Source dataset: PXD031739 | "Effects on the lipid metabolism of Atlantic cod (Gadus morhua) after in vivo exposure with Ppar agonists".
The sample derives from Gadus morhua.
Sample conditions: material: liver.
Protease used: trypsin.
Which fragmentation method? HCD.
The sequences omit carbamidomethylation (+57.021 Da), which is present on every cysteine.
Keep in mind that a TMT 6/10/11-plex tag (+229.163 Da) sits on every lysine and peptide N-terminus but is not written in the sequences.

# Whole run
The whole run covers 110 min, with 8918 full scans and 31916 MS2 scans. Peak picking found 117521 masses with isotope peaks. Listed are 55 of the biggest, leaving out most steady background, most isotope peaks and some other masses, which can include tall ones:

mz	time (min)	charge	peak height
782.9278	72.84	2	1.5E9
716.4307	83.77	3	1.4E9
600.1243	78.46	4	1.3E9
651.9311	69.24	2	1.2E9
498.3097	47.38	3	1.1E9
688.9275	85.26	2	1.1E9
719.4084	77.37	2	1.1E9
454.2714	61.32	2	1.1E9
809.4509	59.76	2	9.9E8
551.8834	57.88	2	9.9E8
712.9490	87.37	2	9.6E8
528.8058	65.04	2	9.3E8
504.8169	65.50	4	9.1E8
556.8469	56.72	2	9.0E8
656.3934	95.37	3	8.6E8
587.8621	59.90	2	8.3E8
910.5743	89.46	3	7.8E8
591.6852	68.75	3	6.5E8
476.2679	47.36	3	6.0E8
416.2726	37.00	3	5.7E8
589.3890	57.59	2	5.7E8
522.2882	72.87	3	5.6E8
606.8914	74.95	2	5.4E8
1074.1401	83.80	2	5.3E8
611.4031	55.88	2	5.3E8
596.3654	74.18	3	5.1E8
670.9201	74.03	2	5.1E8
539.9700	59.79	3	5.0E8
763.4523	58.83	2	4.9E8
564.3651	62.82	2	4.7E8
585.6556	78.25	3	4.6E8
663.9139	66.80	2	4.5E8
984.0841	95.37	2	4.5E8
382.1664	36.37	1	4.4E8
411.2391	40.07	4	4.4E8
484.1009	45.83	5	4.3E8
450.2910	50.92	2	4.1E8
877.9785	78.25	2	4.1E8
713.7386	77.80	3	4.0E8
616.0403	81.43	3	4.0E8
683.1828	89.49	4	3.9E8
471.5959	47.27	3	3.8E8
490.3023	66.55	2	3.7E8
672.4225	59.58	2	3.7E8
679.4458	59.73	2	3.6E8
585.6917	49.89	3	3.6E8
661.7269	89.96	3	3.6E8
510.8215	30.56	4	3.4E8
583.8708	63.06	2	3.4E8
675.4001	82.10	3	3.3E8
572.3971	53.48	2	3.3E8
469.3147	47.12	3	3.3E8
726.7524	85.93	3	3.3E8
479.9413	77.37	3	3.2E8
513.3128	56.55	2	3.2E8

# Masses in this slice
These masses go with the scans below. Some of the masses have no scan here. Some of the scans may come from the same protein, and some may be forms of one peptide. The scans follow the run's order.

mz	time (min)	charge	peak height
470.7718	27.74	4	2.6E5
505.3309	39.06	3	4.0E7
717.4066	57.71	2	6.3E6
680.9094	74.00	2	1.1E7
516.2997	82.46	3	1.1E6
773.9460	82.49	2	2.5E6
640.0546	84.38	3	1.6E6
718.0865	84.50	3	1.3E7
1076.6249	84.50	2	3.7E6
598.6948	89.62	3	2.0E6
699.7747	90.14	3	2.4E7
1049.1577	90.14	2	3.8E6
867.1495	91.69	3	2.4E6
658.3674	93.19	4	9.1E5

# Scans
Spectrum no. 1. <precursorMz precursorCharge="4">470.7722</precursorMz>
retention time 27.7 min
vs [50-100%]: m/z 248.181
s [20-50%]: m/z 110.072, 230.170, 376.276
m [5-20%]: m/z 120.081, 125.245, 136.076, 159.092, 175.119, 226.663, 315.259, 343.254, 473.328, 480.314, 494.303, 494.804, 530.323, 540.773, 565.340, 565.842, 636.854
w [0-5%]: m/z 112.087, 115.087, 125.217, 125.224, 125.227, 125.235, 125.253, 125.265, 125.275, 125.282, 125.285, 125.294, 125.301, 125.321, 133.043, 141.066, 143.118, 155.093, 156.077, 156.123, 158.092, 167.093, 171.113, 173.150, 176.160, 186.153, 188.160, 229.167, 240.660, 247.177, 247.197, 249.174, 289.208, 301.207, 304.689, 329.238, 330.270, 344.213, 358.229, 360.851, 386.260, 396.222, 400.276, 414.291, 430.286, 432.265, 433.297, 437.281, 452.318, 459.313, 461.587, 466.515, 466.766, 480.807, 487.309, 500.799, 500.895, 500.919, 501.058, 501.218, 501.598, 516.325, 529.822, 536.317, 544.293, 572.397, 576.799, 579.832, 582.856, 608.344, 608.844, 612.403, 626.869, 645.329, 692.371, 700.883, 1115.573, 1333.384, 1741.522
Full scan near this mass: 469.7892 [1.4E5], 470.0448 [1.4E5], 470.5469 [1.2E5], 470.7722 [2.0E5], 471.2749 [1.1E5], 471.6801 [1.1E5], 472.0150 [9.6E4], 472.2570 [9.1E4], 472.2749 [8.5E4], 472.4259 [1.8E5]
Shortlist:
- LHQGGSANAWRPK | 0.99
Source protein: F5/8 type C domain-containing protein (f8, A0A8C5FGZ4)
Marked peaks: immonium H (110.07), immonium R-17 (112.09), immonium W (159.09), tag ion (230.17), b2^2 (240.66), b3^2 (304.69), a1 (315.26), b1 (343.25), y1 (376.28), b6-18^2 (396.22), a2 (452.32), prec-17^4 (466.52), prec-17^4 iso1 (466.77), y2 (473.33), b2 (480.31), y6^2 (500.80), y7^2 (536.32), y8^2 (579.83), y9^2 (608.34), y9^2 iso1 (608.84), y3-17 (612.40), y10^2 (636.85), y11-17^2 (692.37), y11^2 (700.88)

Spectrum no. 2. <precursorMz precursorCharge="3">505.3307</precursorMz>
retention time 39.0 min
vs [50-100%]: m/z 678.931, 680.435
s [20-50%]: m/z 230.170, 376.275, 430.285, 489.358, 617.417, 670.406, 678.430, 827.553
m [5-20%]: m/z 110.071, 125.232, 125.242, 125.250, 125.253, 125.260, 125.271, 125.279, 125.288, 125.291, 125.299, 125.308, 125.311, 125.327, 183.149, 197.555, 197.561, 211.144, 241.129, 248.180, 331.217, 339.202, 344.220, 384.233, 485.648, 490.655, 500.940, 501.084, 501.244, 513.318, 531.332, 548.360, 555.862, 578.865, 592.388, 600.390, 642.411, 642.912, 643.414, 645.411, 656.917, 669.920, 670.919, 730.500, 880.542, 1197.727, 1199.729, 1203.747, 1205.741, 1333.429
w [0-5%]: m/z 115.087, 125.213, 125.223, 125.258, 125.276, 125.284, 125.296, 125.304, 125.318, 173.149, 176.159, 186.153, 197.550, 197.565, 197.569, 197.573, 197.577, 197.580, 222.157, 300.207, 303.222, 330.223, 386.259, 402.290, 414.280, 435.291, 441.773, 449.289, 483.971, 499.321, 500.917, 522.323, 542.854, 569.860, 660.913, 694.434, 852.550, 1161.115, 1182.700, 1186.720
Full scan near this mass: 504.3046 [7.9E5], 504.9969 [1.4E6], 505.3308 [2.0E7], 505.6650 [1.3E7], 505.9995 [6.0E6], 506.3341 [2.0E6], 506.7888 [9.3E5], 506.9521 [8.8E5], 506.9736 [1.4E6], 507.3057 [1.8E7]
Shortlist:
- TVTRPLQLK | 0.99
Source protein: Copine 1 (CPNE1, A0A8C5BR51)
Marked peaks: tag ion (230.17), a1 (303.22), b1 (331.22), int PLQ (339.20), b4^2 (344.22), y1 (376.28), b5-17^2 (384.23), a2 (402.29), y5^2 (414.28), b2 (430.29), b6^2 (449.29), y2 (489.36), b7^2 (513.32), b3 (531.33), y7^2 (542.85), b8^2 (569.86), y8^2 (592.39), y3-17 (600.39), y3 (617.42), b4-17 (670.41), y4 (730.50), y5 (827.55), b6-17 (880.54)

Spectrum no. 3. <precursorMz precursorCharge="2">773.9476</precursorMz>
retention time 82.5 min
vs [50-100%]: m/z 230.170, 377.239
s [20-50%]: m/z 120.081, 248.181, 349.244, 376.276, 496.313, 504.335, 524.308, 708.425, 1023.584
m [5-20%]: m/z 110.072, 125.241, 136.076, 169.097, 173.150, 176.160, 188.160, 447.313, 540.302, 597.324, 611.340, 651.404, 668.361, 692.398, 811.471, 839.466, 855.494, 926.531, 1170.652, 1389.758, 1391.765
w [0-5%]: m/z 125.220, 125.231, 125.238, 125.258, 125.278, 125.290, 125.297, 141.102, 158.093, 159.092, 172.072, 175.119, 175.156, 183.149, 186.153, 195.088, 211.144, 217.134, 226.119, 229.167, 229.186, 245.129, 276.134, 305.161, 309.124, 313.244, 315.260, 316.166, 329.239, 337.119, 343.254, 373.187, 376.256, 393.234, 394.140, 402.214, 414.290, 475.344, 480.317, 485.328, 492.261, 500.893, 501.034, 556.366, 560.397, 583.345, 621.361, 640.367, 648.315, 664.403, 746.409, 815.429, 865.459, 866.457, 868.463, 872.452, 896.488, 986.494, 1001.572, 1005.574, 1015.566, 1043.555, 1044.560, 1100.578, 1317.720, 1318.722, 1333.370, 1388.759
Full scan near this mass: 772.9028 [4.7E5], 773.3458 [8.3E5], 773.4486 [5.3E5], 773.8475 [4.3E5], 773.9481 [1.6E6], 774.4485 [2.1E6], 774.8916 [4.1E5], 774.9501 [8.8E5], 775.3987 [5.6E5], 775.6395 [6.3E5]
Shortlist:
- FFPAFGFGAK | 0.99
Source protein: Copine 1 (CPNE1, A0A8C5BR51)
Marked peaks: immonium F (120.08), int PA-28 (141.10), int PA (169.10), int FP-28 (217.13), tag ion (230.17), int FP (245.13), int AFG (276.13), int FPA (316.17), a1 (349.24), int PAFG (373.19), y1 (376.28), b1 (377.24), y2 (447.31), a2 (496.31), y3 (504.34), b2 (524.31), b3 (621.36), y4 (651.40), a4 (664.40), b4 (692.40), y5 (708.43), a5 (811.47), b5 (839.47), y6 (855.49), b6 (896.49), y7 (926.53), a7 (1015.57), y8 (1023.58), b7 (1043.56), b7 iso1 (1044.56), b8 (1100.58), y9 (1170.65)

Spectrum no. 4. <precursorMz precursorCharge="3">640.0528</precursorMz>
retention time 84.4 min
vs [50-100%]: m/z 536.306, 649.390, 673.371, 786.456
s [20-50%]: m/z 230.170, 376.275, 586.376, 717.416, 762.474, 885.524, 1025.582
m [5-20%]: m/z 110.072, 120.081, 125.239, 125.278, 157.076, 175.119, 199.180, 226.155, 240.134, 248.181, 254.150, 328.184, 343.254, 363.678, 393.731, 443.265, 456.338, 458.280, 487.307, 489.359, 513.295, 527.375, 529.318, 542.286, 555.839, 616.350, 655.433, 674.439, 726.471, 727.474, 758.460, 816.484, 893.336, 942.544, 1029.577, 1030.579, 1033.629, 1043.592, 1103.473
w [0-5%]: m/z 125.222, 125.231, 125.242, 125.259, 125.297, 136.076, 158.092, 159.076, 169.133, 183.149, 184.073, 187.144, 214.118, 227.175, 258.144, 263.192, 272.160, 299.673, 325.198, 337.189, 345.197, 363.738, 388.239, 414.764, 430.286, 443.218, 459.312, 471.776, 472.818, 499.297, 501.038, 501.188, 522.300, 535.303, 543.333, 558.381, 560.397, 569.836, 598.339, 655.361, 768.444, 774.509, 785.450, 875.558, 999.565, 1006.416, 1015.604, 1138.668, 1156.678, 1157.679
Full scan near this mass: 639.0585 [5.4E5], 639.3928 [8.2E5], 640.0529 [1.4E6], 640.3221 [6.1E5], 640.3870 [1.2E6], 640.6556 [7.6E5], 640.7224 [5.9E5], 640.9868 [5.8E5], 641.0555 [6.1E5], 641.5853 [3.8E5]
Shortlist:
- DLASGLVGTLLICK | 0.99
Source protein: F5/8 type C domain-containing protein (f8, A0A8C5FGZ4)
Marked peaks: int AS (159.08), int LL-28 (199.18), int LL (227.18), tag ion (230.17), int SGL-18 (240.13), int LAS-18 (254.15), int SGL (258.14), int LAS (272.16), y3^2 (325.20), b1 (345.20), y1 (376.28), a2 (430.29), b2 (458.28), b3 (529.32), y2 (536.31), b4-18 (598.34), b4 (616.35), y3 (649.39), b5-18 (655.36), b5 (673.37), a6 (758.46), y4 (762.47), b6-18 (768.44), b6 (786.46), y5 (875.56), b7 (885.52), b8 (942.54), a9 (1015.60), b9-18 (1025.58), y7 (1033.63), b9 (1043.59), b10-18 (1138.67), b10 (1156.68), b10 iso1 (1157.68)
Probable co-eluting peptide: ILAQATSDLVNAIK, 3+, precursor 639.06. Ions: b2 (456.34), y2 (489.36), b3 (527.38), y3 (560.40), b4 (655.43), y4 (674.44), b5 (726.47), b8 (1029.58)

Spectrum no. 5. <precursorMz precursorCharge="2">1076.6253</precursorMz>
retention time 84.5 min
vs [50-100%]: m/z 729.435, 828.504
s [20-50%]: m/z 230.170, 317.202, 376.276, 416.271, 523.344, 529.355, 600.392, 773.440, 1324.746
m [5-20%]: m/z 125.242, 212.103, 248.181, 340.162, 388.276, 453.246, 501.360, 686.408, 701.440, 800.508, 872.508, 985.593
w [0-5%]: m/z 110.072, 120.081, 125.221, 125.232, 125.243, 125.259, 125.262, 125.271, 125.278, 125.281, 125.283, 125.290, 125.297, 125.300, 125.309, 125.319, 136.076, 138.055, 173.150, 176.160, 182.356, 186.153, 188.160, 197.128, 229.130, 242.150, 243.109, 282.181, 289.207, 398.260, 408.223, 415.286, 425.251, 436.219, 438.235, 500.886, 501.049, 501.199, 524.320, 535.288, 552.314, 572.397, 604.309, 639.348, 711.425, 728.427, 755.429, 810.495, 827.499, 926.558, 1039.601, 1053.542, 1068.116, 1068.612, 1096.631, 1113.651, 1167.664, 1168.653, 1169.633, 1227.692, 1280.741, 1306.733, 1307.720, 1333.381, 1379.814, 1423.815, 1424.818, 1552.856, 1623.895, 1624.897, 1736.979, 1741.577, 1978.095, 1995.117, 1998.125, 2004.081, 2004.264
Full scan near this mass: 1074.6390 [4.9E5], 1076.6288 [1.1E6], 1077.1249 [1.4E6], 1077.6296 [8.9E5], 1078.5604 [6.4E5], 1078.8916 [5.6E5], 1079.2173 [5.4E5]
Shortlist:
- SVLAEVPNQLVSYFK | 0.99
Source protein: Copine 1 (CPNE1, A0A8C5BR51)
Marked peaks: immonium F (120.08), immonium Y (136.08), int VP (197.13), int PN (212.10), tag ion (230.17), int QL (242.15), int NQ (243.11), a1 (289.21), b1 (317.20), int PNQ (340.16), y1 (376.28), a2 (388.28), b2-18 (398.26), b2 (416.27), int PNQL (453.25), a3 (501.36), y2 (523.34), b3 (529.36), int PNQLV (552.31), a4 (572.40), b4 (600.39), int PNQLVS (639.35), y3 (686.41), a5 (701.44), b5-18 (711.43), b5 (729.44), y4-18 (755.43), y4 (773.44), a6 (800.51), b6-18 (810.50), b6 (828.50), y5 (872.51), y6 (985.59), b8 (1039.60), prec-17^2 (1068.12), prec-17^2 iso1 (1068.61), y7-17 (1096.63), y7 (1113.65), b9 (1167.66), y8 (1227.69), b10 (1280.74), y9-18 (1306.73), y9-17 (1307.72), y9 (1324.75), b11 (1379.81), y10 (1423.82), y10 iso1 (1424.82), y11 (1552.86), y12 (1623.90), y12 iso1 (1624.90), y13 (1736.98)

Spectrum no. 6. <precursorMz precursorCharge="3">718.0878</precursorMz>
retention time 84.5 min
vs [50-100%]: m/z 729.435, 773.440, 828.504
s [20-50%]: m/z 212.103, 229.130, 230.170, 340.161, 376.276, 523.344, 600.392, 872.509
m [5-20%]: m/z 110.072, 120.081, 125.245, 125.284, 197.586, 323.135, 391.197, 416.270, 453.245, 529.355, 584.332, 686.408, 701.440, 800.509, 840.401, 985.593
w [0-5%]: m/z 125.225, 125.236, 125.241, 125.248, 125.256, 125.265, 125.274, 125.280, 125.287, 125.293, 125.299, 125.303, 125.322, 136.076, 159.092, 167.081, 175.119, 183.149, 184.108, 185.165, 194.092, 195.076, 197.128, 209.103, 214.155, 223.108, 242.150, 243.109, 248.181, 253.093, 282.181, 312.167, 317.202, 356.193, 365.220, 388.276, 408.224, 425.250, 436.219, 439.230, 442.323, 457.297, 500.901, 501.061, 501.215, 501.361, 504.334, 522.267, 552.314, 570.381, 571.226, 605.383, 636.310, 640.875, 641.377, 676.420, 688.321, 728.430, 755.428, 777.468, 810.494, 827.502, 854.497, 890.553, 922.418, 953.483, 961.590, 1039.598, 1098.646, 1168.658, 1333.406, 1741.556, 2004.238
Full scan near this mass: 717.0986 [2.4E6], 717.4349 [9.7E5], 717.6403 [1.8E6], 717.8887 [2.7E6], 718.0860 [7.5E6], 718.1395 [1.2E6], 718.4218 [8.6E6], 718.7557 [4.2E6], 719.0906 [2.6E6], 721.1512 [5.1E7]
The same neutral mass as scan 5, at another charge and at about the same time. Shared peaks include scan 5's b6, b8, y1, y2, y3, y4, y5 and y6.
Shortlist:
- SVLAEVPNQLVSYFK | 0.99
Source protein: Copine 1 (CPNE1, A0A8C5BR51)
Marked peaks: immonium F (120.08), immonium Y (136.08), int PN-28 (184.11), int VP (197.13), int PN (212.10), int QL-28 (214.16), tag ion (230.17), int QL (242.15), int NQ (243.11), b1 (317.20), int PNQ (340.16), int NQL (356.19), y1 (376.28), a2 (388.28), b2 (416.27), int VPNQ (439.23), int PNQL (453.25), a3 (501.36), y2 (523.34), b3 (529.36), int PNQLV (552.31), b4 (600.39), y3 (686.41), a5 (701.44), b5 (729.44), y4-18 (755.43), y4 (773.44), a6 (800.51), b6-18 (810.49), b6 (828.50), y5-18 (854.50), y5 (872.51), y6 (985.59), b8 (1039.60)

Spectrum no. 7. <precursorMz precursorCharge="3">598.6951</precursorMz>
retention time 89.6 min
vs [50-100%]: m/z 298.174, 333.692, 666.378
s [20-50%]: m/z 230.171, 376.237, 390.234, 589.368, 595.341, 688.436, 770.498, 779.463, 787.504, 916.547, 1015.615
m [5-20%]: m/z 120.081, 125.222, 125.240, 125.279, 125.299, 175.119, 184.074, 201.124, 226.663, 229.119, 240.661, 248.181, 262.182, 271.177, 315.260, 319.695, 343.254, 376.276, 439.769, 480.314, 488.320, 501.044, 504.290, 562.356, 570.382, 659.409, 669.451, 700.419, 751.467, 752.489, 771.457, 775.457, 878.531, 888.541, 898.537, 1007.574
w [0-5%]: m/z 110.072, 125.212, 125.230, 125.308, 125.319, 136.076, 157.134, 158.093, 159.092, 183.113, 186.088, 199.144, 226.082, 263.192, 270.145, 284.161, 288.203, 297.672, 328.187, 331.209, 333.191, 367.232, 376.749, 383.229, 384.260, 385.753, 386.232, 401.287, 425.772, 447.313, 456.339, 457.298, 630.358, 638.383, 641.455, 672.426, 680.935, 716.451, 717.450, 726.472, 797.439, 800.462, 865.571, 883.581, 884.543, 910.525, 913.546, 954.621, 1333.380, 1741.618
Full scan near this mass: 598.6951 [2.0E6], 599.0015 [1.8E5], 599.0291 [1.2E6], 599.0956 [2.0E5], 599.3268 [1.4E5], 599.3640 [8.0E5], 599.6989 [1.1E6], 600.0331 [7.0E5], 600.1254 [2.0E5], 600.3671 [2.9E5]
Shortlist:
- LHDAIVEVVTSLLR | 0.99
Source protein: Dynamin-1-like protein (A0A8C5BU14)
Marked peaks: immonium H (110.07), y1-17 (158.09), y1 (175.12), int VT-18 (183.11), int VV (199.14), int VT (201.12), int VE (229.12), tag ion (230.17), b2^2 (240.66), y2-17 (271.18), y2 (288.20), b3^2 (298.17), a1 (315.26), int VEV (328.19), b4^2 (333.69), b1 (343.25), y3-17 (384.26), b5^2 (390.23), y3 (401.29), b6^2 (439.77), b2 (480.31), y4 (488.32), b7^2 (504.29), y5 (589.37), b3 (595.34), a4 (638.38), b4 (666.38), y6 (688.44), a5 (751.47), b5 (779.46), y7 (787.50), b6 (878.53), y8-18 (898.54), y8 (916.55), b7 (1007.57), y9 (1015.62)

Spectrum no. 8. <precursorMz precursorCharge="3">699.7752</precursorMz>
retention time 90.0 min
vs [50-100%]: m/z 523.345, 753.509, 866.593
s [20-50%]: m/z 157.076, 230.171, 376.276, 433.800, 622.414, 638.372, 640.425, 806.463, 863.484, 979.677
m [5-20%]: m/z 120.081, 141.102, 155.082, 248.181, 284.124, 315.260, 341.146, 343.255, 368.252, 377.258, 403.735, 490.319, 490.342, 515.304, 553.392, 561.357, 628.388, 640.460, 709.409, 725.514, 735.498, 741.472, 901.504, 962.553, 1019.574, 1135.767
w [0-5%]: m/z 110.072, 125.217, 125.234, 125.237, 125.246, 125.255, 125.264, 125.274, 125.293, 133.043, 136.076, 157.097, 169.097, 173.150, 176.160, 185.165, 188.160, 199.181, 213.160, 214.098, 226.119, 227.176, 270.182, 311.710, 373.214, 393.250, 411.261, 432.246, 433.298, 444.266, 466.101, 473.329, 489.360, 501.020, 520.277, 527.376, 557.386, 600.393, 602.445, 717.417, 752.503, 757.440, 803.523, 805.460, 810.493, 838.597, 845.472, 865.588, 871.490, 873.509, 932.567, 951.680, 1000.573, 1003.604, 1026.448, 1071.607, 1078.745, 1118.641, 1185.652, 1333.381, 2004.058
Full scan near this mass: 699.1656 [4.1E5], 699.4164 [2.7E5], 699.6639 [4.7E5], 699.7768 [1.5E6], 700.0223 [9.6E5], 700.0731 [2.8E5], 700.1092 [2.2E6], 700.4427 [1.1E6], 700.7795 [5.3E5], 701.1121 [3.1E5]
Shortlist:
- LPLSIIIVGVGPADFK | 0.99
Source protein: Copine 1 (CPNE1, A0A8C5BR51)
Marked peaks: immonium F (120.08), int PA-28 (141.10), int GP (155.08), int VG (157.10), int PA (169.10), int IV-28 (185.17), int II-28 (199.18), int IV (213.16), int GPA (226.12), int II (227.18), tag ion (230.17), int IVG (270.18), int PAD (284.12), a1 (315.26), int GPAD (341.15), b1 (343.26), y1 (376.28), y5^2 (403.74), int PLSI (411.26), y6^2 (432.25), y2 (523.35), b3 (553.39), b4-18 (622.41), y3 (638.37), b4 (640.43), y4 (709.41), a5 (725.51), b5-18 (735.50), b5 (753.51), y5 (806.46), a6 (838.60), y6-18 (845.47), y6 (863.48), b6 (866.59), a7 (951.68), y7 (962.55), b7 (979.68), y8 (1019.57), b8 (1078.75), y9 (1118.64), b9 (1135.77)

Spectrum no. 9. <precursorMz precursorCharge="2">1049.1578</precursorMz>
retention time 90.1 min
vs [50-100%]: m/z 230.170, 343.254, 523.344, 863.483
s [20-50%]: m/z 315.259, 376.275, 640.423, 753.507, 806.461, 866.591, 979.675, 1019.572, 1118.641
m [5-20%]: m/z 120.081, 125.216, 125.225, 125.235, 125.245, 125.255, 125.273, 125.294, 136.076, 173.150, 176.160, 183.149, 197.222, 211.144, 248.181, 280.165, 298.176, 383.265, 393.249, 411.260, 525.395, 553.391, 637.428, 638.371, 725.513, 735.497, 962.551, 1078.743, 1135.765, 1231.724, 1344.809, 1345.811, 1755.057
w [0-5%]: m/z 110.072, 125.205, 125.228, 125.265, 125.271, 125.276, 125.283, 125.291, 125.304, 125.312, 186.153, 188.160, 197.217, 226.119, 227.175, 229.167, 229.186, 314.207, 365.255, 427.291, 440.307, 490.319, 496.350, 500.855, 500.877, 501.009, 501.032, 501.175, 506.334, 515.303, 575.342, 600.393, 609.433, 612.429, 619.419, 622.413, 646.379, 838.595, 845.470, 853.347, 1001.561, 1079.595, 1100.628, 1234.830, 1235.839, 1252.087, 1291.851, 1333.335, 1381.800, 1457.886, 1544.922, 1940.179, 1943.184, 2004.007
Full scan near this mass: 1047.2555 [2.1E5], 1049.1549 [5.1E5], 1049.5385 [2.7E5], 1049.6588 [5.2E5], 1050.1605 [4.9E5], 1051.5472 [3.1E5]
Same neutral mass as scan 8, in a different charge state and at about the same time. Recurring here: that scan's y1, y2, y3, y5, y6, y7, y8 and y9.
Shortlist:
- LPLSIIIVGVGPADFK | 0.99
Source protein: Copine 1 (CPNE1, A0A8C5BR51)
Marked peaks: immonium F (120.08), int PL-28 (183.15), int PL (211.14), int GPA (226.12), int II (227.18), tag ion (230.17), int PLS-18 (280.17), int PLS (298.18), int LSI (314.21), a1 (315.26), b1 (343.25), y1 (376.28), int IIVG (383.27), int PLSI (411.26), int LSII (427.29), b2 (440.31), y2 (523.34), a3 (525.40), b3 (553.39), a4 (612.43), b4-18 (622.41), int PLSIII (637.43), y3 (638.37), b4 (640.42), a5 (725.51), b5-18 (735.50), b5 (753.51), y5 (806.46), a6 (838.60), y6-18 (845.47), y6 (863.48), b6 (866.59), y7 (962.55), b7 (979.68), y8-18 (1001.56), y8 (1019.57), b8 (1078.74), y9-18 (1100.63), y9 (1118.64), b9 (1135.77), y10 (1231.72), b10 (1234.83), b10 iso1 (1235.84), b11 (1291.85), y11 (1344.81), y11 iso1 (1345.81), y12 (1457.89), y13 (1544.92), y15 (1755.06)

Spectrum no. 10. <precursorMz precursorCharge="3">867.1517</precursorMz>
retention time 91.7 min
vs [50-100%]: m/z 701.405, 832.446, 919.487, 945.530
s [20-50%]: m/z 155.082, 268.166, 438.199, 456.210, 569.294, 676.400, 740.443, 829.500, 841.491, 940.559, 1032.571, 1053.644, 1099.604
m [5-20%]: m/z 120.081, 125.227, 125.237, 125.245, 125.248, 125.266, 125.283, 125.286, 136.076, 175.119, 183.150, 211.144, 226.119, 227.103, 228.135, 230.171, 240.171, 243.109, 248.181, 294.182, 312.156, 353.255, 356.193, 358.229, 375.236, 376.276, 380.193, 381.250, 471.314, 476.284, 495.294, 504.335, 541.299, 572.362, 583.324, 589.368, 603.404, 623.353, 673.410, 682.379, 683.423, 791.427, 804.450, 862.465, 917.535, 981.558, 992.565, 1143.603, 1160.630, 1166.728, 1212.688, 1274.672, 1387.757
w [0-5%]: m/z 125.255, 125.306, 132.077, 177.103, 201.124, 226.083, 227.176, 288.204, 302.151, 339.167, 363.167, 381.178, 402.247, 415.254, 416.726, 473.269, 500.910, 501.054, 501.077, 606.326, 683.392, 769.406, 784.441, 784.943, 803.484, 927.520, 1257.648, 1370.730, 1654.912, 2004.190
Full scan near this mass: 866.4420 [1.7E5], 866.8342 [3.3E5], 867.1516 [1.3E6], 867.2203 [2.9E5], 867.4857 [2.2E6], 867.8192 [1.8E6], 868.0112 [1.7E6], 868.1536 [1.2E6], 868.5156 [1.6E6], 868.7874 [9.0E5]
Shortlist:
- QLTEMLPGILNQLGADSLTSLR | 0.99
Source protein: a variant or close relative of Transcription factor BTF3 (BTF3, A0A8C4YUG8)
Marked peaks: int PG (155.08), y1 (175.12), int LP-28 (183.15), int SL (201.12), int LP (211.14), int IL (227.18), int LN (228.14), tag ion (230.17), int NQ (243.11), int LPG (268.17), y2 (288.20), int LNQ (356.19), b1 (358.23), y3 (375.24), int LPGI (381.25), int LTSL (415.25), b2 (471.31), y4 (476.28), int PGILN (495.29), b3 (572.36), y5 (589.37), int PGILNQ (623.35), a4 (673.41), y6 (676.40), b4-18 (683.39), b4 (701.41), y7 (791.43), a5 (804.45), b5 (832.45), y8 (862.47), a6 (917.54), y9 (919.49), b6-18 (927.52), b6 (945.53), y10 (1032.57), b8 (1099.60), y11-17 (1143.60), y11 (1160.63), b9 (1212.69), y12-17 (1257.65), y12 (1274.67), y13-17 (1370.73), y13 (1387.76), y16 (1654.91)

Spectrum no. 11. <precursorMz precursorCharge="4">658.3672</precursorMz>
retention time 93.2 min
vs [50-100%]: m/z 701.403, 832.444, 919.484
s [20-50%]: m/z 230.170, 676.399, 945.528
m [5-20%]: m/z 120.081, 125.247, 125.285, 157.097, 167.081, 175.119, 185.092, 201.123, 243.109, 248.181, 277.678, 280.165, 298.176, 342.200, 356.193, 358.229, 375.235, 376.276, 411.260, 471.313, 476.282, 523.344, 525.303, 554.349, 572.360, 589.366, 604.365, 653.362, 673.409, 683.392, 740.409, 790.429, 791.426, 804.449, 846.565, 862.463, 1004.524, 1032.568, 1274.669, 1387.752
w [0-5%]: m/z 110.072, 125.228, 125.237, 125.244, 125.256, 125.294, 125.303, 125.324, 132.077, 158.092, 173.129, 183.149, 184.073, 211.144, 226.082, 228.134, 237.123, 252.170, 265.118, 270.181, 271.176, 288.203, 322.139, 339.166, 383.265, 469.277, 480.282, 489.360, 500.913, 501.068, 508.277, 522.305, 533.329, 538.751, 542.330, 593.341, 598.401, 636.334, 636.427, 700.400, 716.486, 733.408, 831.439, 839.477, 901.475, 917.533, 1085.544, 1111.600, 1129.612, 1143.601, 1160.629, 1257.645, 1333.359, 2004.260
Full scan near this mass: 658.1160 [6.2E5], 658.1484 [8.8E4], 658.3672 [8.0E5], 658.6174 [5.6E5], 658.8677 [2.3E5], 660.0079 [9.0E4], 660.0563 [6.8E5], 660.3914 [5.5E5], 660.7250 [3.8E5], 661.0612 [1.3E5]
Shortlist:
- QLTEMLPSILNQLGADSLTSLR via the M+1 peak | 0.99
Source protein: Transcription factor BTF3 (BTF3, A0A8C4YUG8)
Marked peaks: int PS-28 (157.10), y1-17 (158.09), int PS-18 (167.08), int SI-28 (173.13), y1 (175.12), int LP-28 (183.15), int PS (185.09), int SI (201.12), int LP (211.14), int LN (228.13), tag ion (230.17), int NQ (243.11), y2-17 (271.18), int LPS-18 (280.17), y2 (288.20), int LPS (298.18), int LNQ (356.19), b1 (358.23), y3 (375.24), int LPSI (411.26), int ILNQ (469.28), b2 (471.31), y4 (476.28), y10-17^2 (508.28), int PSILN (525.30), b3-18 (554.35), b3 (572.36), y5 (589.37), int PSILNQ (653.36), a4 (673.41), y6 (676.40), b4-18 (683.39), b4 (701.40), y7 (791.43), a5 (804.45), b5 (832.44), y8 (862.46), y9-18 (901.48), a6 (917.53), y9 (919.48), b6 (945.53), y10 (1032.57), b8-18 (1111.60), b8 (1129.61), y11-17 (1143.60), y11 (1160.63), y12-17 (1257.65), y12 (1274.67), y13 (1387.75)

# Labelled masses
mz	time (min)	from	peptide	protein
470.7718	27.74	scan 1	LHQGGSANAWRPK	F5/8 type C domain-containing protein (A0A8C5FGZ4)
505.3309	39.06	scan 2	TVTRPLQLK	CPNE1
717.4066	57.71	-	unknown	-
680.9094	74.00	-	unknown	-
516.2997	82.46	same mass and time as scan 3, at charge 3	FFPAFGFGAK	CPNE1
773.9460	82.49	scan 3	FFPAFGFGAK	CPNE1
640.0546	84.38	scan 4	DLASGLVGTLLICK	F5/8 type C domain-containing protein (A0A8C5FGZ4)
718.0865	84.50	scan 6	SVLAEVPNQLVSYFK	CPNE1
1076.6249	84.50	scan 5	SVLAEVPNQLVSYFK	CPNE1
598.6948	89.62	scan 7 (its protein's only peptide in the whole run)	LHDAIVEVVTSLLR	Dynamin-1-like protein (A0A8C5BU14) (rests on one peptide)
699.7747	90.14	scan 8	LPLSIIIVGVGPADFK	CPNE1
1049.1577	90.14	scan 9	LPLSIIIVGVGPADFK	CPNE1
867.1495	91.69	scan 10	QLTEMLPGILNQLGADSLTSLR	a variant or close relative of BTF3
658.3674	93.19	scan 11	QLTEMLPSILNQLGADSLTSLR via the M+1 peak	BTF3

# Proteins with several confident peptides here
- Scans 1 and 4: 2 peptides of F5/8 type C domain-containing protein (f8, A0A8C5FGZ4). These scans cover residues 690-703 and 1690-1702 of its 1814 residues.
- Scans 2, 3, 5, 6, 8 and 9: 4 peptides of Copine 1 (CPNE1, A0A8C5BR51). These scans cover residues 115-123, 346-355, 439-454 and 498-512 of its 546 residues.
- Scans 10 and 11: 2 peptides of Transcription factor BTF3 (BTF3, A0A8C4YUG8) or of its close relatives.